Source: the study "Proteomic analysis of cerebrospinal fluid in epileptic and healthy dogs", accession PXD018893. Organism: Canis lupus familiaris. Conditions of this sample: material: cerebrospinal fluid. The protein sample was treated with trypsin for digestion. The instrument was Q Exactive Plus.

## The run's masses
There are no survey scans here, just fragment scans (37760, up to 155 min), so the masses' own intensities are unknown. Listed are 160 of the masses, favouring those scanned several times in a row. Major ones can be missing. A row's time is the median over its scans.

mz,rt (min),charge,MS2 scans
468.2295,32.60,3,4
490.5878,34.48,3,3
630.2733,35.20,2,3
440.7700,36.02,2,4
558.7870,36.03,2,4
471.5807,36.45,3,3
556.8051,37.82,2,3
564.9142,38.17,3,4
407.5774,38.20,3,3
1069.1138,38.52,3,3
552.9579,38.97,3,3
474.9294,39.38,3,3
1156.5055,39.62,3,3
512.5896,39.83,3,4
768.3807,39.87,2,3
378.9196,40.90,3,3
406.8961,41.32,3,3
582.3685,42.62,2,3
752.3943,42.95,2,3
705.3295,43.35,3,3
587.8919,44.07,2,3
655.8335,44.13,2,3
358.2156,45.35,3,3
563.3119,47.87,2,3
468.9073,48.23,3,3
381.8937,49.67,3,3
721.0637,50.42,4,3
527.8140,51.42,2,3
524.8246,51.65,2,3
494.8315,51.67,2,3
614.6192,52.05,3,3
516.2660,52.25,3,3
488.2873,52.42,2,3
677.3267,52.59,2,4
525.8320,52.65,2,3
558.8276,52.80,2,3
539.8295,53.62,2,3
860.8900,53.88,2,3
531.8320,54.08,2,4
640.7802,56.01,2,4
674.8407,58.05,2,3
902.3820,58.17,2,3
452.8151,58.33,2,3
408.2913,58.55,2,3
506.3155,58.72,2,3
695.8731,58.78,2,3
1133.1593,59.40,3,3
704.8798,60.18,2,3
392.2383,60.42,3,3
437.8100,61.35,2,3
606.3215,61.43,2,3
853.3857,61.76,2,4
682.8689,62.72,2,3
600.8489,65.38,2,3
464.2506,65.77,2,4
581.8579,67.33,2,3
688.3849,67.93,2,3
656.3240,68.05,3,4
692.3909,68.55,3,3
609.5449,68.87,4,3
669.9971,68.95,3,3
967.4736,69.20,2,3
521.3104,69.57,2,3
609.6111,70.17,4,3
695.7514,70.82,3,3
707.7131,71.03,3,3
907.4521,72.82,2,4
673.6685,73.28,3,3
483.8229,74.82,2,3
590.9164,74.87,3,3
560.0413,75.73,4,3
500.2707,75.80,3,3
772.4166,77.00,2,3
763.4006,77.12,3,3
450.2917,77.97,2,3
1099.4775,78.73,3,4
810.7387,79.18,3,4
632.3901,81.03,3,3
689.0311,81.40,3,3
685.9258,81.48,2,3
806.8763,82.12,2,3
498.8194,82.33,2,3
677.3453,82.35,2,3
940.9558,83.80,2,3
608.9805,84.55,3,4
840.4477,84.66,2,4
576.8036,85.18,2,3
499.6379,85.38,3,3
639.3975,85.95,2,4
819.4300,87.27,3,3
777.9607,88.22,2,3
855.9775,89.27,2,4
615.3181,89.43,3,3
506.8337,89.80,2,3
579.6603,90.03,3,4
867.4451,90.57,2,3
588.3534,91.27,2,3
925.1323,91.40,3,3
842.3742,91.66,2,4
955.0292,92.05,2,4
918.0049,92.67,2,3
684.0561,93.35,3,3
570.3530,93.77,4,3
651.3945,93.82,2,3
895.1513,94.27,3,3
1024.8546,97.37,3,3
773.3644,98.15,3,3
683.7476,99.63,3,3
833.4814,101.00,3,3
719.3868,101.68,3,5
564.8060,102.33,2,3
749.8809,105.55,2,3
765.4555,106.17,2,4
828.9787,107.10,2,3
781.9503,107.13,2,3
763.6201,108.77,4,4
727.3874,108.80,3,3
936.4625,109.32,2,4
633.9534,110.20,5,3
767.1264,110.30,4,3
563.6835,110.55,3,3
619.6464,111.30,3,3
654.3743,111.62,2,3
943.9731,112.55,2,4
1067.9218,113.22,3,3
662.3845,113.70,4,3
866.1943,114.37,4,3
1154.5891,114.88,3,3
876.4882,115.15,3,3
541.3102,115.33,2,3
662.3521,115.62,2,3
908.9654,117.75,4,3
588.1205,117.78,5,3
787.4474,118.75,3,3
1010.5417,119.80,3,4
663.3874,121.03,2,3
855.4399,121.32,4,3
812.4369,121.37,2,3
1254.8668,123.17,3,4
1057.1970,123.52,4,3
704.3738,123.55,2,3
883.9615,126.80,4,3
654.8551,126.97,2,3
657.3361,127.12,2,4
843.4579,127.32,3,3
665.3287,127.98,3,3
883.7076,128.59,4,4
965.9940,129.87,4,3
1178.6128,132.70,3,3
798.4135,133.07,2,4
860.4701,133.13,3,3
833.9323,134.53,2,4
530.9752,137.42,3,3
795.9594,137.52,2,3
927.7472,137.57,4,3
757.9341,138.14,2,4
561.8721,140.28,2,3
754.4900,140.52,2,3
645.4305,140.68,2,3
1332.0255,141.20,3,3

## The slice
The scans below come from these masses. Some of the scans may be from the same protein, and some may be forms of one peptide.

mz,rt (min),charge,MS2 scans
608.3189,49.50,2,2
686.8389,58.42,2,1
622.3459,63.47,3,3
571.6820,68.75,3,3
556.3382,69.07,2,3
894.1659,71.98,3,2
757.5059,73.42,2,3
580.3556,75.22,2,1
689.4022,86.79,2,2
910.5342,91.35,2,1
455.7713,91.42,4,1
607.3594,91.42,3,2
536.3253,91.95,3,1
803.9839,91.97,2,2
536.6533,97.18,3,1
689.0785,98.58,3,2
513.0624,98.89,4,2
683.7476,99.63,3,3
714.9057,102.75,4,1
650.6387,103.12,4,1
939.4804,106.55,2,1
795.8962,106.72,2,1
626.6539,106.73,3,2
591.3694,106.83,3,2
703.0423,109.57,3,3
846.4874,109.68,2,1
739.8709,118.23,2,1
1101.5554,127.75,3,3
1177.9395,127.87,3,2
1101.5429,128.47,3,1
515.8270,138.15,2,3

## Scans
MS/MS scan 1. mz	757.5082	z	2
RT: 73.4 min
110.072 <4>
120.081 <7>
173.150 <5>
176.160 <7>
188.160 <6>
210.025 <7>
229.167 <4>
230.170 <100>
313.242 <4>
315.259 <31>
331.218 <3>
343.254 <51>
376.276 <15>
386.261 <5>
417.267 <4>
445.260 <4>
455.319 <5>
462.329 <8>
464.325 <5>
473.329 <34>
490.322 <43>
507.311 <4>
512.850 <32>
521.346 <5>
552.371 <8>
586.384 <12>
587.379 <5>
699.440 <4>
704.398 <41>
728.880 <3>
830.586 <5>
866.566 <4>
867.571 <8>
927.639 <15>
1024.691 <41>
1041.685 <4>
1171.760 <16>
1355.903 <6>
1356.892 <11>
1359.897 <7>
Interpreted peaks: immonium F at 120.081 | whole tag at 230.170 | a1 at 315.259 | b1 at 343.254 | y1 at 376.276 | y2-H2O at 455.319 | a2 at 462.329 | y4^2+ at 464.325 | y2 at 473.329 | b2 at 490.322 | y5^2+ at 512.850 | b5^2+ at 521.346 | int PPK[TMT6plex] at 552.371 | y6^2+ at 586.384 | b3 at 587.379 | int FPPK[TMT6plex] at 699.440 | y3 at 830.586 | y4 at 927.639 | y5 at 1024.691 | b5 at 1041.685 | y6 at 1171.760
Potential peptides:
1. [TMT6plex]-IFPPK[TMT6plex]PK[TMT6plex] [0.99]
Source protein: Ig-like domain-containing protein (A0A8I3NT93)

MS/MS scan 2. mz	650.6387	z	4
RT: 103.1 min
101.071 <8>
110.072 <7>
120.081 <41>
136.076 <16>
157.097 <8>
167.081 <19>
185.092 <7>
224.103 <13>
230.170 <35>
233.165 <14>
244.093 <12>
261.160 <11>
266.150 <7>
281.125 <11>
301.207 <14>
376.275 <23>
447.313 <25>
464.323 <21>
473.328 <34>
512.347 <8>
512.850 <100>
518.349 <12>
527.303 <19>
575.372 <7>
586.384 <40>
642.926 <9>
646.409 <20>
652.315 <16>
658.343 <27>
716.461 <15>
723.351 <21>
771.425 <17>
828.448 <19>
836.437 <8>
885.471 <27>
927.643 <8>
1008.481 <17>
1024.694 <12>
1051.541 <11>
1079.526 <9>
Compared with scan 1, the neutral mass is about 1085.52 Da heavier. Shared peaks include that scan's y1, y2, y4, y4^2+, y5, y5^2+ and y6^2+.
Interpreted peaks: immonium F at 120.081 | int PS-CO at 157.097 | int PS-H2O at 167.081 | int PS at 185.092 | whole tag at 230.170 | int FI-CO at 233.165 | int FI at 261.160 | b1 at 301.207 | y1 at 376.275 | y4^2+ at 464.323 | y2 at 473.328 | y5^2+ at 512.850 | b3 at 527.303 | y6^2+ at 586.384 | y7^2+ at 642.926 | b4 at 658.343 | y8^2+ at 716.461 | b5 at 771.425 | b6 at 828.448 | b7 at 885.471 | y4 at 927.643 | y5 at 1024.694 | b9-H2O at 1051.541
Potential peptides:
1. [TMT6plex]-APEMLGGPSVFIFPPK[TMT6plex]PK[TMT6plex] [0.99]
Source protein: Ig-like domain-containing protein (A0A8I3NT93)

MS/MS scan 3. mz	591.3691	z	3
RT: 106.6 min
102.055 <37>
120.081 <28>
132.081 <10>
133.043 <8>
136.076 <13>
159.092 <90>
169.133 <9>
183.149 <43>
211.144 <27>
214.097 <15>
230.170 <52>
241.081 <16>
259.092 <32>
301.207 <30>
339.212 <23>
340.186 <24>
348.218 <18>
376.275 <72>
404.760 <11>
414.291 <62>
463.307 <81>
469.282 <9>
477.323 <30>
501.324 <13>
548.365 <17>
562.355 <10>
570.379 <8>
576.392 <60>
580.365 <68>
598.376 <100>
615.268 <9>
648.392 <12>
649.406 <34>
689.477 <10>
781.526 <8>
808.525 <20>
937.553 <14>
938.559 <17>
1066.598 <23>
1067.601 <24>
Interpreted peaks: immonium E at 102.055 | int LP-CO at 183.149 | int LP at 211.144 | whole tag at 230.170 | b1 at 301.207 | int PIE at 340.186 | y1 at 376.275 | b2 at 414.291 | y2 at 463.307 | a4 at 570.379 | y3 at 576.392 | b4-H2O at 580.365 | b4 at 598.376 | b7 at 937.553 | b7 M+1 at 938.559
Potential peptides:
1. [TMT6plex]-ALPSPIERTISK[TMT6plex] via the M+2 peak [0.99]
Source protein: Ig-like domain-containing protein (A0A8I3NT93)

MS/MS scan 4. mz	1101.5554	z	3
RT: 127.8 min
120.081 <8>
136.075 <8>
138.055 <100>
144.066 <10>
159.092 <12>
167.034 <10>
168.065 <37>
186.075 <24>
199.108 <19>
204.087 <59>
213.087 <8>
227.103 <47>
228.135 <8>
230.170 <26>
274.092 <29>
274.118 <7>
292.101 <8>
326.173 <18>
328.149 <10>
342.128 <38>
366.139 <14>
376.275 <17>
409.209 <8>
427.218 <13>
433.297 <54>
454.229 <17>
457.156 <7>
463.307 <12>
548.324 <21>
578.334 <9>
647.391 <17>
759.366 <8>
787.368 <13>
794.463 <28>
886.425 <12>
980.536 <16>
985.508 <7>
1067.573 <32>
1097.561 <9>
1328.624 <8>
Interpreted peaks: immonium F at 120.081 | immonium W at 159.092 | b2 at 199.108 | whole tag at 230.170 | int PEV at 326.173 | b3 at 328.149 | int DPE at 342.128 | y1 at 376.275 | b4-H2O at 409.209 | b4 at 427.218 | y2 at 433.297 | int PEVQ at 454.229 | int DPED at 457.156 | y3 at 548.324 | y4 at 647.391 | a7 at 759.366 | b7 at 787.368 | y5 at 794.463 | b8 at 886.425 | y6 at 980.536 | b9 at 985.508 | y7 at 1067.573 | b12 at 1328.624
Potential peptides:
1. TPEVTC[Carbamidomethyl]VVVDLDPEDPEVQISWFVDGK[TMT6plex] [0.90]
Source protein: Ig-like domain-containing protein (A0A8I3NT93)

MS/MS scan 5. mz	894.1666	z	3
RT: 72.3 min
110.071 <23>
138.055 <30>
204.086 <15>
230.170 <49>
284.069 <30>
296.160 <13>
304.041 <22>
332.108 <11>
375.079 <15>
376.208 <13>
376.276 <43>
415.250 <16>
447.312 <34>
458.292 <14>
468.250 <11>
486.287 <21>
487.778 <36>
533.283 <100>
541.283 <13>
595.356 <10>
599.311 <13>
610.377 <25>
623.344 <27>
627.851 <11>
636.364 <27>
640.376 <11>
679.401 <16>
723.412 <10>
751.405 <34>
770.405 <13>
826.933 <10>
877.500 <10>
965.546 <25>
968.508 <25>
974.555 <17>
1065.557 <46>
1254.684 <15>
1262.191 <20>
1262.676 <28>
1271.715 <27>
Interpreted peaks: immonium H at 110.071 | whole tag at 230.170 | b5^2+ at 376.208 | y1 at 376.276 | b2 at 415.250 | a3 at 458.292 | b7^2+ at 468.250 | b3 at 486.287 | b9^2+ at 599.311 | b4 at 623.344 | y9-NH3^2+ at 627.851 | y9^2+ at 636.364 | a5 at 723.412 | b5 at 751.405 | y15^2+ at 965.546 | y9-NH3 at 1254.684 | y9 at 1271.715
Potential peptides:
1. [TMT6plex]-GQAHQPSVYVLPPSREELSK[TMT6plex] [0.90]
Source protein: Ig-like domain-containing protein (A0A8I3NT93)

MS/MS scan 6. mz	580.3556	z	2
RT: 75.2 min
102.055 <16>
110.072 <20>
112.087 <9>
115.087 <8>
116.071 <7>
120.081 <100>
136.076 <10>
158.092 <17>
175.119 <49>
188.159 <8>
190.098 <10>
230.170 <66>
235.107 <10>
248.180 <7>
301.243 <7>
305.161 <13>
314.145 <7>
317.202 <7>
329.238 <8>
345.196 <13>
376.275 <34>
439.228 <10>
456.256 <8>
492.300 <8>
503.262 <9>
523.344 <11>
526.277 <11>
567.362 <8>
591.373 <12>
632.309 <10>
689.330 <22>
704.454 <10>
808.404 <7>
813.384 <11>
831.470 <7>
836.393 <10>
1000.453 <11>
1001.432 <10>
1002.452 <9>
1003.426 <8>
Interpreted peaks: immonium R-NH3 at 112.087 | immonium Y at 136.076 | y1-NH3 at 158.092 | y1 at 175.119 | whole tag at 230.170 | a1 at 301.243 | b1 at 329.238 | y4-NH3 at 439.228 | y4 at 456.256 | b2 at 492.300 | b3 at 591.373 | b4 at 704.454 | y7 at 831.470
Potential peptides:
1. [TMT6plex]-VYVLPPSR [0.98]
Source protein: Ig-like domain-containing protein (A0A8I3NT93)

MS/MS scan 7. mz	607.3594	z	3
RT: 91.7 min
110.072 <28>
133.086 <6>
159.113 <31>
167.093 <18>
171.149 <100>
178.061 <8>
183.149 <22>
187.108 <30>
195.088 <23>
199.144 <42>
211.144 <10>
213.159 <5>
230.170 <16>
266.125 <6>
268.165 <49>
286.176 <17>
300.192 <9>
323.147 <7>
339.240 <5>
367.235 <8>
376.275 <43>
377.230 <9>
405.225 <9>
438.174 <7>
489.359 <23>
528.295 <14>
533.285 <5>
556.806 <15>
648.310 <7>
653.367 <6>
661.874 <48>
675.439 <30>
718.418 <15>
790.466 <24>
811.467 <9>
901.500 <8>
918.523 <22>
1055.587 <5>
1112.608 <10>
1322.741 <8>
Interpreted peaks: immonium H at 110.072 | int VS-CO at 159.113 | int GH-CO at 167.093 | a2 at 171.149 | int LP-CO at 183.149 | int VS at 187.108 | int GH at 195.088 | b2 at 199.144 | int LP at 211.144 | int VL at 213.159 | whole tag at 230.170 | int HQ at 266.125 | b3-H2O at 268.165 | b3 at 286.176 | int SVL at 300.192 | int GHQ at 323.147 | b4-H2O at 367.235 | y1 at 376.275 | int PIGH at 405.225 | int GHQD at 438.174 | y2 at 489.359 | y6^2+ at 528.295 | int PIGHQ at 533.285 | y7^2+ at 556.806 | int PIGHQD at 648.310 | y9-NH3^2+ at 653.367 | y9^2+ at 661.874 | y3 at 675.439 | y10^2+ at 718.418 | y4 at 790.466 | y12^2+ at 811.467 | y5-NH3 at 901.500 | y5 at 918.523 | y6 at 1055.587 | y7 at 1112.608 | y9 at 1322.741
Potential peptides:
1. VVSVLPIGHQDWLK[TMT6plex] [0.99]
Source protein: Ig-like domain-containing protein (A0A8I3NT93)

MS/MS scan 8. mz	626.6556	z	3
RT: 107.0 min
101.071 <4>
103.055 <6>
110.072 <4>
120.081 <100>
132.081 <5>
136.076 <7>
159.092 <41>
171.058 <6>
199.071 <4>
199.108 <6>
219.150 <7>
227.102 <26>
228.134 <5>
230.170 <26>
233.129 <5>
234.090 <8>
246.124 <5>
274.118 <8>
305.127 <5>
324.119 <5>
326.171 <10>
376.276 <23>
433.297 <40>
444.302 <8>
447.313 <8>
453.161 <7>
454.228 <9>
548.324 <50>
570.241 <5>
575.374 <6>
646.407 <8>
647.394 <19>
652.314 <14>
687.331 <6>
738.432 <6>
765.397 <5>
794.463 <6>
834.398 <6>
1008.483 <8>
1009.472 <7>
Against scan 4, this peptide measures about 1424.70 Da lighter. The peaks in common include scan 4's y1, y2, y3, y4 and y5.
Interpreted peaks: immonium Q at 101.071 | immonium F at 120.081 | immonium W at 159.092 | int PE-CO at 199.108 | int PE at 227.102 | int VQ at 228.134 | whole tag at 230.170 | int SW-CO at 246.124 | int SW at 274.118 | b3-H2O at 324.119 | int PEV at 326.171 | y1 at 376.276 | y2 at 433.297 | b4-H2O at 453.161 | int PEVQ at 454.228 | y3 at 548.324 | b5 at 570.241 | y4 at 647.394 | y5 at 794.463
Potential peptides:
1. EDPEVQISWFVDGK[TMT6plex] [0.90]
Source protein: Ig-like domain-containing protein (A0A8I3NT93)

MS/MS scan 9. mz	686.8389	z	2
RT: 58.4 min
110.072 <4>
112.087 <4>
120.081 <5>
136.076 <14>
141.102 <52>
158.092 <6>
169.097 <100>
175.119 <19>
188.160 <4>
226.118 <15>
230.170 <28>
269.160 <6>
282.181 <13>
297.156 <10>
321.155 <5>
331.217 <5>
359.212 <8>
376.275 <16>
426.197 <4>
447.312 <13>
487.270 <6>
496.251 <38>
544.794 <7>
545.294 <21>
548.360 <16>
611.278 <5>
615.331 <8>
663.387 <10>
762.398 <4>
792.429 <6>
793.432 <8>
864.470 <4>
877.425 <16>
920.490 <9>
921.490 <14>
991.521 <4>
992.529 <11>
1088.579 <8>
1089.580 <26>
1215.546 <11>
Interpreted peaks: immonium R-NH3 at 112.087 | immonium F at 120.081 | immonium Y at 136.076 | y1-NH3 at 158.092 | y1 at 175.119 | whole tag at 230.170 | y2-NH3 at 321.155 | a1 at 331.217 | b1 at 359.212 | y4 at 496.251 | b5 at 877.425
Potential peptides:
1. [TMT6plex]-EEQFNGTYR [0.50]
2. none of these [0.50]
Source protein: Ig-like domain-containing protein (A0A8I3NT93), if the peptide is right

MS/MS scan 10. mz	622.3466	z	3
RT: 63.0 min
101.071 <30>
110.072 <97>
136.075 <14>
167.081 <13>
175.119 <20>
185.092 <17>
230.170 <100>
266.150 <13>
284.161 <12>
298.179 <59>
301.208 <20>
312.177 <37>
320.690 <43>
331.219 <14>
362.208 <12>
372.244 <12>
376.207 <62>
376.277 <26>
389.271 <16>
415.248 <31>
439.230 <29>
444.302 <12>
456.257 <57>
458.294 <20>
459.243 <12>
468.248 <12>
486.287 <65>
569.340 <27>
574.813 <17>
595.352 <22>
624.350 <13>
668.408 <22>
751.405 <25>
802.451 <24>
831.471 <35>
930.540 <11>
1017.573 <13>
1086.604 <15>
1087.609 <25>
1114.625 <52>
Compared with scan 6, the neutral mass is about 705.32 Da heavier. Shared peaks include scan 6's y1, y4 and y7.
Interpreted peaks: immonium Q at 101.071 | immonium H at 110.072 | immonium Y at 136.075 | int PS-H2O at 167.081 | y1 at 175.119 | int PS at 185.092 | whole tag at 230.170 | int PSV-H2O at 266.150 | int PSV at 284.161 | b4^2+ at 312.177 | int VYV at 362.208 | b5^2+ at 376.207 | b2 at 415.248 | y4-NH3 at 439.230 | y4 at 456.257 | a3 at 458.294 | b7-H2O^2+ at 459.243 | b7^2+ at 468.248 | b3 at 486.287 | y5 at 569.340 | y6 at 668.408 | b5 at 751.405 | y7 at 831.471 | y8 at 930.540 | y9 at 1017.573 | y10 at 1114.625
Potential peptides:
1. [TMT6plex]-GQAHQPSVYVLPPSR [0.99]
Source protein: Ig-like domain-containing protein (A0A8I3NT93)

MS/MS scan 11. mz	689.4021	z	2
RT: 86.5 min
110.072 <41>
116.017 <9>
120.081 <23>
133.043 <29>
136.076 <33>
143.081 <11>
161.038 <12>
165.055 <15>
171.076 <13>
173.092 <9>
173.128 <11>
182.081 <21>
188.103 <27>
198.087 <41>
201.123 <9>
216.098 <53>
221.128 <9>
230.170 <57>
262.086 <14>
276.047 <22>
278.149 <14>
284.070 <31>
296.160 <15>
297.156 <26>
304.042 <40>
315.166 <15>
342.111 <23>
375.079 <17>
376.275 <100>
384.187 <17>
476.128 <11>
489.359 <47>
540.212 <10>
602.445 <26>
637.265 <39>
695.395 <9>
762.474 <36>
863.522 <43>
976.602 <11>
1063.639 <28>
Interpreted peaks: immonium C(cam) at 133.043 | int TV-CO at 173.128 | a2 at 188.103 | b2-H2O at 198.087 | int TV at 201.123 | b2 at 216.098 | whole tag at 230.170 | int TC[Carbamidomethyl] at 262.086 | b3-H2O at 297.156 | b3 at 315.166 | y1 at 376.275 | b4-H2O at 384.187 | y2 at 489.359 | y3 at 602.445 | y4 at 762.474 | y5 at 863.522 | y6 at 976.602 | y7 at 1063.639
Potential peptides:
1. NTVSLTC[Carbamidomethyl]LIK[TMT6plex] [0.99]
Source protein: Ig-like domain-containing protein (A0A8I3NT93)

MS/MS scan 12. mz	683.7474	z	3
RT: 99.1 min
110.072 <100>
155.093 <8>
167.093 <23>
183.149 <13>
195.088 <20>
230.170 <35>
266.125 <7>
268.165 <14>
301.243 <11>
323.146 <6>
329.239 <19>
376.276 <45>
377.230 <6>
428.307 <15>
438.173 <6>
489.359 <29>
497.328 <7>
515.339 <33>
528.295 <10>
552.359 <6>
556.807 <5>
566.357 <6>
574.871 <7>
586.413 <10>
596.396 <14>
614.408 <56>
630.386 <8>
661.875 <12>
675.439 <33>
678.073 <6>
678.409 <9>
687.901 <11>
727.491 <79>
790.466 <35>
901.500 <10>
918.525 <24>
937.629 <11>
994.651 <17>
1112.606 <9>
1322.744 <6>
Compared with scan 7, the neutral mass is about 229.16 Da heavier. The peaks in common include scan 7's y3, y4, y5, y6^2+, y7, y7^2+, y9 and y9^2+. Shifted by that mass: that scan's b2 to 428.307, b3 to 515.339.
Interpreted peaks: immonium H at 110.072 | int GH-CO at 167.093 | int GH at 195.088 | whole tag at 230.170 | int HQ at 266.125 | int PIG at 268.165 | a1 at 301.243 | int GHQ at 323.146 | b1 at 329.239 | y1 at 376.276 | b2 at 428.307 | int GHQD at 438.173 | y2 at 489.359 | b3-H2O at 497.328 | b3 at 515.339 | y6^2+ at 528.295 | y7^2+ at 556.807 | b9^2+ at 566.357 | a4 at 586.413 | b4-H2O at 596.396 | b4 at 614.408 | b10^2+ at 630.386 | y9^2+ at 661.875 | y3 at 675.439 | parent-NH3^3+ at 678.073 | parent-NH3^3+ M+1 at 678.409 | b11^2+ at 687.901 | b5 at 727.491 | y4 at 790.466 | y5-NH3 at 901.500 | y5 at 918.525 | b7 at 937.629 | b8 at 994.651 | y7 at 1112.606 | y9 at 1322.744
Potential peptides:
1. [TMT6plex]-VVSVLPIGHQDWLK[TMT6plex] [0.99]
Source protein: Ig-like domain-containing protein (A0A8I3NT93)

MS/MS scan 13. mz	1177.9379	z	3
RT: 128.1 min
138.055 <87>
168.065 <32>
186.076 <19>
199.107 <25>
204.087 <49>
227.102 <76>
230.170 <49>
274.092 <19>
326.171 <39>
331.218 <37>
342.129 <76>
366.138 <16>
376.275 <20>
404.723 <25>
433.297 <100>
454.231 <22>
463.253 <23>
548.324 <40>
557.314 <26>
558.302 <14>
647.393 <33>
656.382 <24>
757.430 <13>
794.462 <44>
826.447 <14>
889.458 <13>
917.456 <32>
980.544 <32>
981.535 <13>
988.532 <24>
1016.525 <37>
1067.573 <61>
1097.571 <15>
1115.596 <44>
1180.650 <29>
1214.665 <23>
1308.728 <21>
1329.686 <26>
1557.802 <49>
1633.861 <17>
Compared with scan 4, the neutral mass is about 229.15 Da heavier. Shared peaks include scan 4's y1, y2, y3, y4, y5, y6 and y7. Moved by the same mass: scan 4's b7 to 1016.525, b8 to 1115.596, b9 to 1214.665, b12 to 1557.802.
Interpreted peaks: int PE-CO at 199.107 | int PE at 227.102 | whole tag at 230.170 | int PEV at 326.171 | b1 at 331.218 | int DPE at 342.129 | y1 at 376.275 | y2 at 433.297 | int PEVQ at 454.231 | y3 at 548.324 | b3 at 557.314 | y4 at 647.393 | b4 at 656.382 | b5 at 757.430 | y5 at 794.462 | b6 at 917.456 | y6 at 980.544 | a7 at 988.532 | b7 at 1016.525 | y7 at 1067.573 | b8 at 1115.596 | y8 at 1180.650 | b9 at 1214.665 | b10 at 1329.686 | b12 at 1557.802
Potential peptides:
1. [TMT6plex]-TPEVTC[Carbamidomethyl]VVVDLDPEDPEVQISWFVDGK[TMT6plex] [0.99]
Source protein: Ig-like domain-containing protein (A0A8I3NT93)

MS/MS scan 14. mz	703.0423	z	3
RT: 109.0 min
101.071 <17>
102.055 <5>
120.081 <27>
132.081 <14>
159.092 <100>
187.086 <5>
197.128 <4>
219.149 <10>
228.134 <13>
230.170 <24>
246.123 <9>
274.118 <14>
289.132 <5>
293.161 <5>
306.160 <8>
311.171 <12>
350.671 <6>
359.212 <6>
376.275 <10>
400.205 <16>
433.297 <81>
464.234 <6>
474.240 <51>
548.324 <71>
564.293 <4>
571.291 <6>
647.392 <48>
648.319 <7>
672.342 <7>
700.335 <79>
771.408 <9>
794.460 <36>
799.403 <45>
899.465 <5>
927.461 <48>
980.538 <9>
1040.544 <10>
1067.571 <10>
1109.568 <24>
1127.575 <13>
Relative to scan 8, this peptide measures about 229.16 Da heavier. Shared peaks include that scan's y1, y2, y3, y4 and y5. Moved by the same mass: that scan's b5 to 799.403.
Interpreted peaks: immonium Q at 101.071 | immonium E at 102.055 | immonium F at 120.081 | immonium W at 159.092 | int VQ at 228.134 | whole tag at 230.170 | int SW-CO at 246.123 | int SW at 274.118 | b1 at 359.212 | y1 at 376.275 | y2 at 433.297 | b2 at 474.240 | y3 at 548.324 | b3 at 571.291 | y4 at 647.392 | a4 at 672.342 | b4 at 700.335 | a5 at 771.408 | y5 at 794.460 | b5 at 799.403 | a6 at 899.465 | b6 at 927.461 | y6 at 980.538 | b7 at 1040.544 | y7 at 1067.571 | b8-H2O at 1109.568 | b8 at 1127.575
Potential peptides:
1. [TMT6plex]-EDPEVQISWFVDGK[TMT6plex] [0.99]
Source protein: Ig-like domain-containing protein (A0A8I3NT93)

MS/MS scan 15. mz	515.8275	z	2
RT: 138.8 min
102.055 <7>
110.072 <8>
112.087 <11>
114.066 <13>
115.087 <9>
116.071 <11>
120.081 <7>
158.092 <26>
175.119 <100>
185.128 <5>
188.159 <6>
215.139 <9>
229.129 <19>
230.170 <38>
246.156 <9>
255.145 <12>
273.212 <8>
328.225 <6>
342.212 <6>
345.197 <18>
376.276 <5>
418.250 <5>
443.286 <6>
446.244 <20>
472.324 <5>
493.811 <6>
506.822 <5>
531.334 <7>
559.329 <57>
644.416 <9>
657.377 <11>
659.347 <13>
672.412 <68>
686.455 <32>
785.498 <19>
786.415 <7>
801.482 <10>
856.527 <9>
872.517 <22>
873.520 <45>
Interpreted peaks: immonium R-NH3 at 112.087 | y1-NH3 at 158.092 | y1 at 175.119 | int IA at 185.128 | int TL at 215.139 | y2-NH3 at 229.129 | whole tag at 230.170 | y2 at 246.156 | int TLL at 328.225 | y3-NH3 at 342.212 | b1 at 345.197 | a2 at 418.250 | b2 at 446.244 | y4 at 472.324 | parent-H2O^2+ at 506.822 | a3 at 531.334 | b3 at 559.329 | a4 at 644.416 | b4 at 672.412 | y6 at 686.455 | b5 at 785.498 | b6 at 856.527
Potential peptides:
1. [TMT6plex]-DTLLIAR [0.99]
Source protein: Ig-like domain-containing protein (A0A8I3NT93)

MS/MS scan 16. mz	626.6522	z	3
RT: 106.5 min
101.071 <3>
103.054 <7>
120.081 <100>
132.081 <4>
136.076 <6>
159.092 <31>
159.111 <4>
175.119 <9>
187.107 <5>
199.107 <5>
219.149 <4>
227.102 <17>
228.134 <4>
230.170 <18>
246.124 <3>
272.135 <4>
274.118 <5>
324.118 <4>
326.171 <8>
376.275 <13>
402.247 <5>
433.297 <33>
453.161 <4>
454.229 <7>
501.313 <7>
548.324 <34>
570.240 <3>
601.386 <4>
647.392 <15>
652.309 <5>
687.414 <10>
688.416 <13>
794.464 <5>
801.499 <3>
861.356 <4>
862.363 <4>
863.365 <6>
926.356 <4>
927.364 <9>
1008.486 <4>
Same precursor as scan 8. The peaks in common include scan 8's b5, y1, y2, y3, y4 and y5.
Interpreted peaks: immonium Q at 101.071 | immonium F at 120.081 | immonium W at 159.092 | int PE-CO at 199.107 | int PE at 227.102 | int VQ at 228.134 | whole tag at 230.170 | int SW-CO at 246.124 | int SW at 274.118 | b3-H2O at 324.118 | int PEV at 326.171 | y1 at 376.275 | y2 at 433.297 | b4-H2O at 453.161 | int PEVQ at 454.229 | y3 at 548.324 | b5 at 570.240 | y4 at 647.392 | y5 at 794.464
Potential peptides:
1. EDPEVQISWFVDGK[TMT6plex] [0.90]
Source protein: Ig-like domain-containing protein (A0A8I3NT93)

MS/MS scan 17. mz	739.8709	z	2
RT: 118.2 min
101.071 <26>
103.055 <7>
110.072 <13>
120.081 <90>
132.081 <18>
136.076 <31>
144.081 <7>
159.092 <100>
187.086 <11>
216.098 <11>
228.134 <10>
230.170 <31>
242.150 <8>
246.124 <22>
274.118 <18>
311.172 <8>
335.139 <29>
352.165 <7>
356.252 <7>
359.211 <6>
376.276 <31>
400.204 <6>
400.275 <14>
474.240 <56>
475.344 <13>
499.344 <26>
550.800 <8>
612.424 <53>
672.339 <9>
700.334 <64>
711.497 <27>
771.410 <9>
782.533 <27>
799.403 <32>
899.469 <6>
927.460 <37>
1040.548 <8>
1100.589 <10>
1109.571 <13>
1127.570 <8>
Against scan 14, this peptide measures about 628.38 Da lighter. Recurring here: scan 14's b1, b2, b4, b5, b6, b7 and b8. Shifted by that mass: that scan's y6 to 352.165 (y2 here).
Interpreted peaks: immonium Q at 101.071 | immonium F at 120.081 | immonium W at 159.092 | int VQ at 228.134 | whole tag at 230.170 | int QI at 242.150 | int SW-CO at 246.124 | int SW at 274.118 | y2 at 352.165 | b1 at 359.211 | b2 at 474.240 | a4 at 672.339 | b4 at 700.334 | a5 at 771.410 | b5 at 799.403 | a6 at 899.469 | b6 at 927.460 | b7 at 1040.548 | b8-H2O at 1109.571 | b8 at 1127.570
Potential peptides:
1. [TMT6plex]-EDPEVQISWF [0.99]
Source protein: Ig-like domain-containing protein (A0A8I3NT93)

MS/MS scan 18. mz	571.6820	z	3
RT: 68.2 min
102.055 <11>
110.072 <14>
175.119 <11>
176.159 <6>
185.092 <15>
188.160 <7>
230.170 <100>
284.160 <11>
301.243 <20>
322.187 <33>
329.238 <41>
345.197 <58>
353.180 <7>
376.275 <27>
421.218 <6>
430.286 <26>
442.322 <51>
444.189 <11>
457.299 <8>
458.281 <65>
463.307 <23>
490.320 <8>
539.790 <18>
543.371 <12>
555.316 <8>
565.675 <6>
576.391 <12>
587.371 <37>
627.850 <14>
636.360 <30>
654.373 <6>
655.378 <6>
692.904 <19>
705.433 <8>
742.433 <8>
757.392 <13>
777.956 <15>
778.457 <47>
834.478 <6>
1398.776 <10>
Interpreted peaks: immonium E at 102.055 | whole tag at 230.170 | a1 at 301.243 | b1 at 329.238 | y1 at 376.275 | b2 at 442.322 | y2 at 463.307 | parent-H2O^3+ at 565.675 | y3 at 576.391 | y9-NH3^2+ at 627.850 | y9^2+ at 636.360 | y10^2+ at 692.904 | y4 at 705.433 | y5 at 834.478
Potential peptides:
1. [TMT6plex]-VLPPSREELSK[TMT6plex] [0.99]
Source protein: Ig-like domain-containing protein (A0A8I3NT93)

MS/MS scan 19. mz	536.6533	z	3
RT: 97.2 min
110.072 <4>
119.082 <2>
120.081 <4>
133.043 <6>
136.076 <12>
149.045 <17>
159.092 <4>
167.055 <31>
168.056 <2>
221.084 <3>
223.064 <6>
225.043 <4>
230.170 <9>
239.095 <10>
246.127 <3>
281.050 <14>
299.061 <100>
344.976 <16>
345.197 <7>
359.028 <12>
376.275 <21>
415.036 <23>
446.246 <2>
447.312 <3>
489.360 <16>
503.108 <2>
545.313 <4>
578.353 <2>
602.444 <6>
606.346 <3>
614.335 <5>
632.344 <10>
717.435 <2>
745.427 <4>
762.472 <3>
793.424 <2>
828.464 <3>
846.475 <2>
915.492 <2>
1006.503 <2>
Against scan 11, this peptide measures about 230.15 Da heavier. Shared peaks include scan 11's y1, y2, y3 and y4. Moved by the same mass: that scan's b2 to 446.246, b3 to 545.313.
Interpreted peaks: immonium C(cam) at 133.043 | whole tag at 230.170 | b1 at 345.197 | y1 at 376.275 | b2 at 446.246 | y2 at 489.360 | b3 at 545.313 | y3 at 602.444 | b4-H2O at 614.335 | b4 at 632.344 | a5 at 717.435 | b5 at 745.427 | y4 at 762.472 | b6-H2O at 828.464 | b6 at 846.475 | b7 at 1006.503
Potential peptides:
1. [TMT6plex]-N[Deamidated]TVSLTC[Carbamidomethyl]LIK[TMT6plex] [0.99]
Source protein: Ig-like domain-containing protein (A0A8I3NT93)

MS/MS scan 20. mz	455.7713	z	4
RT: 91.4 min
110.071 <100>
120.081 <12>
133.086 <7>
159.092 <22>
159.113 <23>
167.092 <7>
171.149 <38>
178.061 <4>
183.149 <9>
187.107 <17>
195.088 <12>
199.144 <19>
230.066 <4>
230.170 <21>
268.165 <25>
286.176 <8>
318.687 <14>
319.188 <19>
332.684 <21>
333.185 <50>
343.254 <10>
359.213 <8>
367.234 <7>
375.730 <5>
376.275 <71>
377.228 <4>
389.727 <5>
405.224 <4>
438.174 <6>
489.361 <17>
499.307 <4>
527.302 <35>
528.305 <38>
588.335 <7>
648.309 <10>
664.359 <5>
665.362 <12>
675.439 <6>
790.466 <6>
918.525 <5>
Same neutral mass as scan 7, at another charge and at about the same time. Recurring here: that scan's b2, b3, y1, y2, y3, y4 and y5.
Interpreted peaks: immonium H at 110.071 | immonium W at 159.092 | int VS-CO at 159.113 | int GH-CO at 167.092 | a2 at 171.149 | int VS at 187.107 | int GH at 195.088 | b2 at 199.144 | whole tag at 230.170 | b3-H2O at 268.165 | b3 at 286.176 | b4-H2O at 367.234 | y1 at 376.275 | int PIGH at 405.224 | int GHQD at 438.174 | y2 at 489.361 | int PIGHQD at 648.309 | y3 at 675.439 | y4 at 790.466 | y5 at 918.525
Potential peptides:
1. VVSVLPIGHQDWLK[TMT6plex] [0.99]
Source protein: Ig-like domain-containing protein (A0A8I3NT93)

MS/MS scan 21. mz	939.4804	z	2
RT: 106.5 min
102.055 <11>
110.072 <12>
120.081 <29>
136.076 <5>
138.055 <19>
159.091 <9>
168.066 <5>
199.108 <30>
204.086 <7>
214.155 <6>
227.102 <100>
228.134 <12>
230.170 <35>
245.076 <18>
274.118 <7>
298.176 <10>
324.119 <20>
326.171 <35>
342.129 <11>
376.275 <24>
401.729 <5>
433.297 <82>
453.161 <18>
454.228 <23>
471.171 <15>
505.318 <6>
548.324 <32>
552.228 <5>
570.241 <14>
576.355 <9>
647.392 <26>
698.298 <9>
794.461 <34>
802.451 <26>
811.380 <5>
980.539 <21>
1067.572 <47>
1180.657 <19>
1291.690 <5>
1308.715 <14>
The same neutral mass as scan 8, in a different charge state and at about the same time. Recurring here: that scan's b5, y1, y2, y3, y4 and y5.
Interpreted peaks: a1 at 102.055 | immonium F at 120.081 | immonium W at 159.091 | int PE-CO at 199.108 | int PE at 227.102 | int VQ at 228.134 | whole tag at 230.170 | b2 at 245.076 | int SW at 274.118 | b3-H2O at 324.119 | int PEV at 326.171 | b3 at 342.129 | y1 at 376.275 | y2 at 433.297 | b4-H2O at 453.161 | int PEVQ at 454.228 | b4 at 471.171 | y3 at 548.324 | b5-H2O at 552.228 | b5 at 570.241 | y4 at 647.392 | b6 at 698.298 | y5 at 794.461 | b7 at 811.380 | y6 at 980.539 | y7 at 1067.572 | y8 at 1180.657 | y9-NH3 at 1291.690 | y9 at 1308.715
Potential peptides:
1. EDPEVQISWFVDGK[TMT6plex] [0.99]
Source protein: Ig-like domain-containing protein (A0A8I3NT93)

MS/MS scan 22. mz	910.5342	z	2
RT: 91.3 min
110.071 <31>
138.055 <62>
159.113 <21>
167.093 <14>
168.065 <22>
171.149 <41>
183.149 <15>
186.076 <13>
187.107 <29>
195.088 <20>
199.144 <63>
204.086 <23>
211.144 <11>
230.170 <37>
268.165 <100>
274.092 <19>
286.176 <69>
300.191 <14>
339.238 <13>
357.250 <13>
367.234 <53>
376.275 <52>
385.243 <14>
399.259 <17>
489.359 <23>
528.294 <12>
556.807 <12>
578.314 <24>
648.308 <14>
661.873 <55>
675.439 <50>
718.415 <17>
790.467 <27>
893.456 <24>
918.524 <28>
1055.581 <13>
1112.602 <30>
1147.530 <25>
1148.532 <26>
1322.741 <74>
The same neutral mass as scan 20, at another charge and at about the same time. The peaks in common include that scan's b2, b3, y1, y2, y3, y4 and y5.
Interpreted peaks: immonium H at 110.071 | int VS-CO at 159.113 | int GH-CO at 167.093 | a2 at 171.149 | int LP-CO at 183.149 | int VS at 187.107 | int GH at 195.088 | b2 at 199.144 | int LP at 211.144 | whole tag at 230.170 | b3-H2O at 268.165 | b3 at 286.176 | int SVL at 300.191 | a4 at 357.250 | b4-H2O at 367.234 | y1 at 376.275 | b4 at 385.243 | int VSVL at 399.259 | y2 at 489.359 | y7^2+ at 556.807 | int PIGHQD at 648.308 | y9^2+ at 661.873 | y3 at 675.439 | y10^2+ at 718.415 | y4 at 790.467 | y5 at 918.524 | y6 at 1055.581 | y7 at 1112.602 | y9 at 1322.741
Potential peptides:
1. VVSVLPIGHQDWLK[TMT6plex] [0.99]
Source protein: Ig-like domain-containing protein (A0A8I3NT93)

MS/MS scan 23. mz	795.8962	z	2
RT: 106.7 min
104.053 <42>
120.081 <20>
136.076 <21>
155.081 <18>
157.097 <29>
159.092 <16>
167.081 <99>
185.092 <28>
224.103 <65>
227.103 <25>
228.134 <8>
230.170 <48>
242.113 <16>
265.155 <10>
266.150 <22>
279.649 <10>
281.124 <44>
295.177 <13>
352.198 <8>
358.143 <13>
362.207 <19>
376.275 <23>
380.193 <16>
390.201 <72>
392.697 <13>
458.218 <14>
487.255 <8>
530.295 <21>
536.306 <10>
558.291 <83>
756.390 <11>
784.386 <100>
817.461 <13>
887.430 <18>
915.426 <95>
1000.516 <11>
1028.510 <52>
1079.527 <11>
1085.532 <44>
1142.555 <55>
Interpreted peaks: immonium M at 104.053 | immonium F at 120.081 | int GP at 155.081 | int PS-CO at 157.097 | int PS-H2O at 167.081 | int PS at 185.092 | int GPS-H2O at 224.103 | int PE at 227.103 | int LGG at 228.134 | whole tag at 230.170 | int GPS at 242.113 | y2 at 265.155 | int PAP at 266.150 | int PEM at 358.143 | a1 at 362.207 | b1 at 390.201 | b2 at 487.255 | a3 at 530.295 | b3 at 558.291 | a5 at 756.390 | b5 at 784.386 | a6 at 887.430 | b6 at 915.426 | a7 at 1000.516 | b7 at 1028.510 | b8 at 1085.532 | b9 at 1142.555
Potential peptides:
1. [TMT6plex]-C[Carbamidomethyl]PAPEMLGGPSVF [0.99]
Source protein: Ig-like domain-containing protein (A0A8I3NT93)

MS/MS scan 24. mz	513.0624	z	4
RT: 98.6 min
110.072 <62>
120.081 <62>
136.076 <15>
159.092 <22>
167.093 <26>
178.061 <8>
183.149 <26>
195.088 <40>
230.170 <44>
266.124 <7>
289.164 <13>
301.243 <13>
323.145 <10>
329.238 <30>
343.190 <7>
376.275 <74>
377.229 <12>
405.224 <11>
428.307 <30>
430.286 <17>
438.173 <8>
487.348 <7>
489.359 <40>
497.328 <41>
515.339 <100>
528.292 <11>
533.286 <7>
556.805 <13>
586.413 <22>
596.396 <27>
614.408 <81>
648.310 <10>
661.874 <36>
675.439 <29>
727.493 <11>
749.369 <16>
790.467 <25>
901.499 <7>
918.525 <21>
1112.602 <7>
Same neutral mass as scan 12, in a different charge state and at about the same time. Recurring here: scan 12's y2, y3, y4, y5, y6^2+, y7, y7^2+ and y9^2+.
Interpreted peaks: immonium H at 110.072 | immonium W at 159.092 | int GH-CO at 167.093 | int GH at 195.088 | whole tag at 230.170 | int HQ at 266.124 | a1 at 301.243 | int GHQ at 323.145 | b1 at 329.238 | y1 at 376.275 | int PIGH at 405.224 | b2 at 428.307 | int GHQD at 438.173 | a3 at 487.348 | y2 at 489.359 | b3-H2O at 497.328 | b3 at 515.339 | y6^2+ at 528.292 | int PIGHQ at 533.286 | y7^2+ at 556.805 | a4 at 586.413 | b4-H2O at 596.396 | b4 at 614.408 | int PIGHQD at 648.310 | y9^2+ at 661.874 | y3 at 675.439 | b5 at 727.493 | y4 at 790.467 | y5-NH3 at 901.499 | y5 at 918.525 | y7 at 1112.602
Potential peptides:
1. [TMT6plex]-VVSVLPIGHQDWLK[TMT6plex] [0.99]
Source protein: Ig-like domain-containing protein (A0A8I3NT93)

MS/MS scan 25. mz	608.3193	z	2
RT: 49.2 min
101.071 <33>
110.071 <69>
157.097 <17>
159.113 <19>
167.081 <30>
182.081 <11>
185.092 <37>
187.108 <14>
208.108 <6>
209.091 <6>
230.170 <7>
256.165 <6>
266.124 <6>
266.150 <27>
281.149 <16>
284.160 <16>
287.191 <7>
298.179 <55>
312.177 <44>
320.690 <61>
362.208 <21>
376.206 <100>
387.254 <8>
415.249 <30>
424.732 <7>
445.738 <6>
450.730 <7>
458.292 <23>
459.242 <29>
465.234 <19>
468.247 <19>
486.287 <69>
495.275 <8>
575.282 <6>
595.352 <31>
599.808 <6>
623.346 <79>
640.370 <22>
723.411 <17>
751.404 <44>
Against scan 10, the neutral mass is about 649.39 Da lighter. The peaks in common include that scan's b2, b3, b4^2+, b5, b5^2+ and b7^2+. Shifted by that mass: that scan's y7 to 182.081 (y1 here), y8 to 281.149 (y2 here), y10 to 465.234 (y4 here).
Interpreted peaks: immonium Q at 101.071 | immonium H at 110.071 | int PS-CO at 157.097 | int SV-CO at 159.113 | int PS-H2O at 167.081 | y1 at 182.081 | int PS at 185.092 | int SV at 187.108 | whole tag at 230.170 | int HQ at 266.124 | int PSV-H2O at 266.150 | y2 at 281.149 | int PSV at 284.160 | b1 at 287.191 | b4^2+ at 312.177 | b5^2+ at 376.206 | a2 at 387.254 | b2 at 415.249 | b6^2+ at 424.732 | a3 at 458.292 | b7-H2O^2+ at 459.242 | y4 at 465.234 | b7^2+ at 468.247 | b3 at 486.287 | y5-H2O at 575.282 | a4 at 595.352 | parent-NH3^2+ at 599.808 | b4 at 623.346 | a5 at 723.411 | b5 at 751.404
Potential peptides:
1. [TMT6plex]-GQAHQPSVY [0.99]
Source protein: Ig-like domain-containing protein (A0A8I3NT93)

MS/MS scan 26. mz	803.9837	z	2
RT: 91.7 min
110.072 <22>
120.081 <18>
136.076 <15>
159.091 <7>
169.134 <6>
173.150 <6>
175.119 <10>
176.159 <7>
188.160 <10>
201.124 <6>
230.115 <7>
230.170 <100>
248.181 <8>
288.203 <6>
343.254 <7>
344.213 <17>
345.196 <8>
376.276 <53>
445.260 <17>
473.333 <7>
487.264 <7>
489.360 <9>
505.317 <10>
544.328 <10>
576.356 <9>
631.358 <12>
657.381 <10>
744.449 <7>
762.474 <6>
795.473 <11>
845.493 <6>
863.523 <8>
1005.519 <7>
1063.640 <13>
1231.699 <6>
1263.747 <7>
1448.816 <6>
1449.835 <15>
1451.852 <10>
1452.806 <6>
Against scan 11, the neutral mass is about 229.16 Da heavier. Shared peaks include scan 11's y1, y2, y4, y5 and y7. Moved by the same mass: that scan's b2 to 445.260, b3 to 544.328.
Interpreted peaks: whole tag at 230.170 | b1 at 344.213 | y1 at 376.276 | b2 at 445.260 | y2 at 489.360 | b3 at 544.328 | b4 at 631.358 | b5 at 744.449 | y4 at 762.474 | parent-NH3^2+ at 795.473 | b6 at 845.493 | y5 at 863.523 | b7 at 1005.519 | y7 at 1063.640 | b9 at 1231.699 | y9 at 1263.747
Potential peptides:
1. [TMT6plex]-NTVSLTC[Carbamidomethyl]LIK[TMT6plex] [0.99]
Source protein: Ig-like domain-containing protein (A0A8I3NT93)

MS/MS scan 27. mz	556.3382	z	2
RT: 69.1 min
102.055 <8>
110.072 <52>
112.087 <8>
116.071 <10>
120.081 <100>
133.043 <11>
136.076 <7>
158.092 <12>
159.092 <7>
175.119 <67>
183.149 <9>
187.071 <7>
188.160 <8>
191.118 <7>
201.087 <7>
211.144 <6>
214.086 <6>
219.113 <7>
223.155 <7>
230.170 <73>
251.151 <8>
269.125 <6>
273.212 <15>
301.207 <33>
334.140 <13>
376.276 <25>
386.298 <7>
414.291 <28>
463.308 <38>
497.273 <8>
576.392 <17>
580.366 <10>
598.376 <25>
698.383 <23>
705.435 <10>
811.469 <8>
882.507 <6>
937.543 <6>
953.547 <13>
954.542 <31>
Interpreted peaks: immonium E at 102.055 | immonium R-NH3 at 112.087 | y1-NH3 at 158.092 | y1 at 175.119 | whole tag at 230.170 | a1 at 273.212 | b1 at 301.207 | a2 at 386.298 | b2 at 414.291 | y4-NH3 at 497.273 | b4-H2O at 580.366 | b4 at 598.376 | y6 at 698.383 | y7 at 811.469
Potential peptides:
1. [TMT6plex]-ALPSPIER [0.99]
Source protein: Ig-like domain-containing protein (A0A8I3NT93)

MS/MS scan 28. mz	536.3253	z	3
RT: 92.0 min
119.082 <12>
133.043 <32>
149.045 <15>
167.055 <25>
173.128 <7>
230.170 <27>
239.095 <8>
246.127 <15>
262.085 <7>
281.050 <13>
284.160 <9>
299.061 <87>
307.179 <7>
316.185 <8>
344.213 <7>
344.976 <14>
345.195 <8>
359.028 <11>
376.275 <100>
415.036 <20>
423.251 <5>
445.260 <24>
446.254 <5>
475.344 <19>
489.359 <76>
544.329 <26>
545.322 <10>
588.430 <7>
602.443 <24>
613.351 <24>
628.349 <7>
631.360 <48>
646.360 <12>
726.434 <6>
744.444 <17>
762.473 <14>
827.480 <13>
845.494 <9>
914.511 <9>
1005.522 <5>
Same neutral mass as scan 26, at another charge and at about the same time. Shared peaks include scan 26's b3, b4, b5, b6, b7, y1, y2 and y4.
Interpreted peaks: immonium C(cam) at 133.043 | whole tag at 230.170 | int TC[Carbamidomethyl] at 262.085 | b1 at 344.213 | y1 at 376.275 | b2 at 445.260 | y2 at 489.359 | b3 at 544.329 | y3 at 602.443 | b4-H2O at 613.351 | b4 at 631.360 | b5-H2O at 726.434 | b5 at 744.444 | y4 at 762.473 | b6-H2O at 827.480 | b6 at 845.494 | b7 at 1005.522
Potential peptides:
1. [TMT6plex]-NTVSLTC[Carbamidomethyl]LIK[TMT6plex] [0.99]
Source protein: Ig-like domain-containing protein (A0A8I3NT93)

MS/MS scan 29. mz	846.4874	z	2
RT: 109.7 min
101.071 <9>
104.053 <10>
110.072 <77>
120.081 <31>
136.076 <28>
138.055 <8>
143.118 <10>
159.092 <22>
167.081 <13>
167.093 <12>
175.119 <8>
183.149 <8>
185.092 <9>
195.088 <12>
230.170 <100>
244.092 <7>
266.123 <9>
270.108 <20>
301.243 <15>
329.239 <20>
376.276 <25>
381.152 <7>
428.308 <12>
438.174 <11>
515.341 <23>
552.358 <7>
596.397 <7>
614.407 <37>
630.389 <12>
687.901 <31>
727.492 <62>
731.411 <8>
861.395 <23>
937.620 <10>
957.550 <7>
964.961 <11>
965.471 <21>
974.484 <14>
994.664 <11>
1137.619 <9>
Compared with scan 12, this peptide measures about 357.26 Da lighter. Recurring here: scan 12's b1, b2, b3, b4, b5, b7, b10^2+ and b11^2+.
Interpreted peaks: immonium Q at 101.071 | immonium H at 110.072 | immonium W at 159.092 | int GH-CO at 167.093 | int GH at 195.088 | whole tag at 230.170 | int QD at 244.092 | int HQ at 266.123 | a1 at 301.243 | b1 at 329.239 | int HQD at 381.152 | b2 at 428.308 | int GHQD at 438.174 | b3 at 515.341 | b4-H2O at 596.397 | b4 at 614.407 | b10^2+ at 630.389 | b11^2+ at 687.901 | b5 at 727.492 | b7 at 937.620
Potential peptides:
1. [TMT6plex]-VVSVLPIGHQDWL [0.99]
Source protein: Ig-like domain-containing protein (A0A8I3NT93)

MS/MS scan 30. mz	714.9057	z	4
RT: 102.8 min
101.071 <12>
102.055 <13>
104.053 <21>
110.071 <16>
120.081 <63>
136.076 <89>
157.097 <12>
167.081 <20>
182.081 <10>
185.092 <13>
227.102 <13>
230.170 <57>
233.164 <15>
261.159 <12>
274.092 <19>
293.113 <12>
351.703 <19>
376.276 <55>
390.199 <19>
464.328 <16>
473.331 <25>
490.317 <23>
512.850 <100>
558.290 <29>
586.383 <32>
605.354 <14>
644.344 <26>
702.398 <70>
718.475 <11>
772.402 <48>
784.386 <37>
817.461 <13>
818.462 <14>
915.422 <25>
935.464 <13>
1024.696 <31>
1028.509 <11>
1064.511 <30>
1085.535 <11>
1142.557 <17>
Relative to scan 2, the neutral mass is about 257.07 Da heavier. Shared peaks include that scan's y1, y2, y4^2+, y5, y5^2+ and y6^2+. Shifted by that mass: scan 2's b3 to 784.386 (b5 here), b4 to 915.422 (b6 here), b5 to 1028.509 (b7 here), b6 to 1085.535 (b8 here), b7 to 1142.557 (b9 here).
Interpreted peaks: immonium E at 102.055 | immonium M at 104.053 | immonium F at 120.081 | int PS-CO at 157.097 | int PS-H2O at 167.081 | int PS at 185.092 | int PE at 227.102 | whole tag at 230.170 | int FI-CO at 233.164 | int FI at 261.159 | y1 at 376.276 | b1 at 390.199 | y4^2+ at 464.328 | y2 at 473.331 | y5^2+ at 512.850 | b3 at 558.290 | y6^2+ at 586.383 | b5 at 784.386 | b6 at 915.422 | y5 at 1024.696 | b7 at 1028.509 | b8 at 1085.535 | b9 at 1142.557
Potential peptides:
1. [TMT6plex]-C[Carbamidomethyl]PAPEMLGGPSVFIFPPK[TMT6plex]PK[TMT6plex] [0.99]
Source protein: Ig-like domain-containing protein (A0A8I3NT93)

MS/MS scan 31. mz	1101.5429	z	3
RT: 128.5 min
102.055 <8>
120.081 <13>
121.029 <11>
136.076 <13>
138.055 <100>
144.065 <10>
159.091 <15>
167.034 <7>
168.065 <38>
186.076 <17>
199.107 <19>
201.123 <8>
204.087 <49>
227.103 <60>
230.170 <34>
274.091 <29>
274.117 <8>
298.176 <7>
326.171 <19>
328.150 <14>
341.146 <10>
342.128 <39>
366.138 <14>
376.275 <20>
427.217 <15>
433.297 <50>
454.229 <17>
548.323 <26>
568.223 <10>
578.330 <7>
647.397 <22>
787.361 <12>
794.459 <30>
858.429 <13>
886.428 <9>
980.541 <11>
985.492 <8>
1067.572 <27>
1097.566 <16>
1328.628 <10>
Same precursor as scan 4. Shared peaks include that scan's b12, y1, y2, y3, y4, y5, y6 and y7.
Interpreted peaks: immonium E at 102.055 | immonium F at 120.081 | immonium W at 159.091 | b2 at 199.107 | whole tag at 230.170 | int PEV at 326.171 | b3 at 328.150 | int DPE at 342.128 | y1 at 376.275 | b4 at 427.217 | y2 at 433.297 | int PEVQ at 454.229 | y3 at 548.323 | int PEDPE at 568.223 | y4 at 647.397 | b7 at 787.361 | y5 at 794.459 | b8 at 886.428 | y6 at 980.541 | b9 at 985.492 | y7 at 1067.572 | b12 at 1328.628
Potential peptides:
1. TPEVTC[Carbamidomethyl]VVVDLDPEDPEVQISWFVDGK[TMT6plex] [0.90]
Source protein: Ig-like domain-containing protein (A0A8I3NT93)

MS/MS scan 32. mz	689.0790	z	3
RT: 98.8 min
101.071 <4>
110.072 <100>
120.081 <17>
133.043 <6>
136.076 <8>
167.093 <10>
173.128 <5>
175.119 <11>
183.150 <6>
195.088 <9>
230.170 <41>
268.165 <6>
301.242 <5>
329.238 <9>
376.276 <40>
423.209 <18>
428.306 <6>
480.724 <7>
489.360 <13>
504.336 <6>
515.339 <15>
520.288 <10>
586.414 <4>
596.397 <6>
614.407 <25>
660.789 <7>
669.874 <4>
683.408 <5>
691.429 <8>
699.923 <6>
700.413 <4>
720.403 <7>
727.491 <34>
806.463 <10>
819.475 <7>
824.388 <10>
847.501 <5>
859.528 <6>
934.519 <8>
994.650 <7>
Compared with scan 24, the neutral mass is about 15.99 Da heavier. The peaks in common include scan 24's b1, b2, b3, b4, b5, y1 and y2. Shifted by that mass, divided by the ion's charge: that scan's y3 to 691.429, y4 to 806.463, y5 to 934.519, y9^2+ to 669.874.
Interpreted peaks: immonium Q at 101.071 | immonium H at 110.072 | int GH-CO at 167.093 | int GH at 195.088 | whole tag at 230.170 | int PIG at 268.165 | a1 at 301.242 | b1 at 329.238 | y1 at 376.276 | b2 at 428.306 | y2 at 489.360 | b3 at 515.339 | a4 at 586.414 | b4-H2O at 596.397 | b4 at 614.407 | y9^2+ at 669.874 | parent-NH3^3+ at 683.408 | y3 at 691.429 | b5 at 727.491 | y4 at 806.463 | y5 at 934.519 | b8 at 994.650
Potential peptides:
1. [TMT6plex]-VVSVLPIGHQDW[Oxidation]LK[TMT6plex] [0.90]
Source protein: Ig-like domain-containing protein (A0A8I3NT93)

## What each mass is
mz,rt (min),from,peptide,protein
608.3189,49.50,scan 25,[TMT6plex]-GQAHQPSVY,Ig-like domain-containing protein (A0A8I3NT93)
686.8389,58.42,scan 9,[TMT6plex]-EEQFNGTYR (uncertain),"Ig-like domain-containing protein (A0A8I3NT93), if the peptide is right"
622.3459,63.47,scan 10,[TMT6plex]-GQAHQPSVYVLPPSR,Ig-like domain-containing protein (A0A8I3NT93)
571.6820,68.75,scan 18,[TMT6plex]-VLPPSREELSK[TMT6plex],Ig-like domain-containing protein (A0A8I3NT93)
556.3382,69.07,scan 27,[TMT6plex]-ALPSPIER,Ig-like domain-containing protein (A0A8I3NT93)
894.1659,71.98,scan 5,[TMT6plex]-GQAHQPSVYVLPPSREELSK[TMT6plex],Ig-like domain-containing protein (A0A8I3NT93)
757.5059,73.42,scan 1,[TMT6plex]-IFPPK[TMT6plex]PK[TMT6plex],Ig-like domain-containing protein (A0A8I3NT93)
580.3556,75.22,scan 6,[TMT6plex]-VYVLPPSR,Ig-like domain-containing protein (A0A8I3NT93)
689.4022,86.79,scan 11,NTVSLTC[Carbamidomethyl]LIK[TMT6plex],Ig-like domain-containing protein (A0A8I3NT93)
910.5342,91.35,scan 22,VVSVLPIGHQDWLK[TMT6plex],Ig-like domain-containing protein (A0A8I3NT93)
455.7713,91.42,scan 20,VVSVLPIGHQDWLK[TMT6plex],Ig-like domain-containing protein (A0A8I3NT93)
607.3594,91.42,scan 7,VVSVLPIGHQDWLK[TMT6plex],Ig-like domain-containing protein (A0A8I3NT93)
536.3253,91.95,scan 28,[TMT6plex]-NTVSLTC[Carbamidomethyl]LIK[TMT6plex],Ig-like domain-containing protein (A0A8I3NT93)
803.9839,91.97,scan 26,[TMT6plex]-NTVSLTC[Carbamidomethyl]LIK[TMT6plex],Ig-like domain-containing protein (A0A8I3NT93)
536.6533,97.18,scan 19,[TMT6plex]-N[Deamidated]TVSLTC[Carbamidomethyl]LIK[TMT6plex],Ig-like domain-containing protein (A0A8I3NT93)
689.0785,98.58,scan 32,[TMT6plex]-VVSVLPIGHQDW[Oxidation]LK[TMT6plex],Ig-like domain-containing protein (A0A8I3NT93)
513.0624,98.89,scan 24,[TMT6plex]-VVSVLPIGHQDWLK[TMT6plex],Ig-like domain-containing protein (A0A8I3NT93)
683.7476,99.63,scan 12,[TMT6plex]-VVSVLPIGHQDWLK[TMT6plex],Ig-like domain-containing protein (A0A8I3NT93)
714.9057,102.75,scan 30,[TMT6plex]-C[Carbamidomethyl]PAPEMLGGPSVFIFPPK[TMT6plex]PK[TMT6plex],Ig-like domain-containing protein (A0A8I3NT93)
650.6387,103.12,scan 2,[TMT6plex]-APEMLGGPSVFIFPPK[TMT6plex]PK[TMT6plex],Ig-like domain-containing protein (A0A8I3NT93)
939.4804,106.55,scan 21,EDPEVQISWFVDGK[TMT6plex],Ig-like domain-containing protein (A0A8I3NT93)
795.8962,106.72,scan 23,[TMT6plex]-C[Carbamidomethyl]PAPEMLGGPSVF,Ig-like domain-containing protein (A0A8I3NT93)
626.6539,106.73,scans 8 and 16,EDPEVQISWFVDGK[TMT6plex],Ig-like domain-containing protein (A0A8I3NT93)
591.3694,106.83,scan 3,[TMT6plex]-ALPSPIERTISK[TMT6plex] via the M+2 peak,Ig-like domain-containing protein (A0A8I3NT93)
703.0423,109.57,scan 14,[TMT6plex]-EDPEVQISWFVDGK[TMT6plex],Ig-like domain-containing protein (A0A8I3NT93)
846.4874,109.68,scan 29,[TMT6plex]-VVSVLPIGHQDWL,Ig-like domain-containing protein (A0A8I3NT93)
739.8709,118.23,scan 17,[TMT6plex]-EDPEVQISWF,Ig-like domain-containing protein (A0A8I3NT93)
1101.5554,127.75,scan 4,TPEVTC[Carbamidomethyl]VVVDLDPEDPEVQISWFVDGK[TMT6plex],Ig-like domain-containing protein (A0A8I3NT93)
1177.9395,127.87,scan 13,[TMT6plex]-TPEVTC[Carbamidomethyl]VVVDLDPEDPEVQISWFVDGK[TMT6plex],Ig-like domain-containing protein (A0A8I3NT93)
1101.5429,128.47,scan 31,TPEVTC[Carbamidomethyl]VVVDLDPEDPEVQISWFVDGK[TMT6plex],Ig-like domain-containing protein (A0A8I3NT93)
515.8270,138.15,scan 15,[TMT6plex]-DTLLIAR,Ig-like domain-containing protein (A0A8I3NT93)

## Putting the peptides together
- Scans 1, 2, 3, 4, 5, 6, 7, 8, 10, 11, 12, 13, 14, 15, 16, 17, 18, 19, 20, 21, 22, 23, 24, 25, 26, 27, 28, 29, 30, 31 and 32: 18 peptides of Ig-like domain-containing protein (A0A8I3NT93). These scans cover residues 246-299, 319-332, 344-355 and 358-387 of its 466 residues. Scan 9 may belong here too.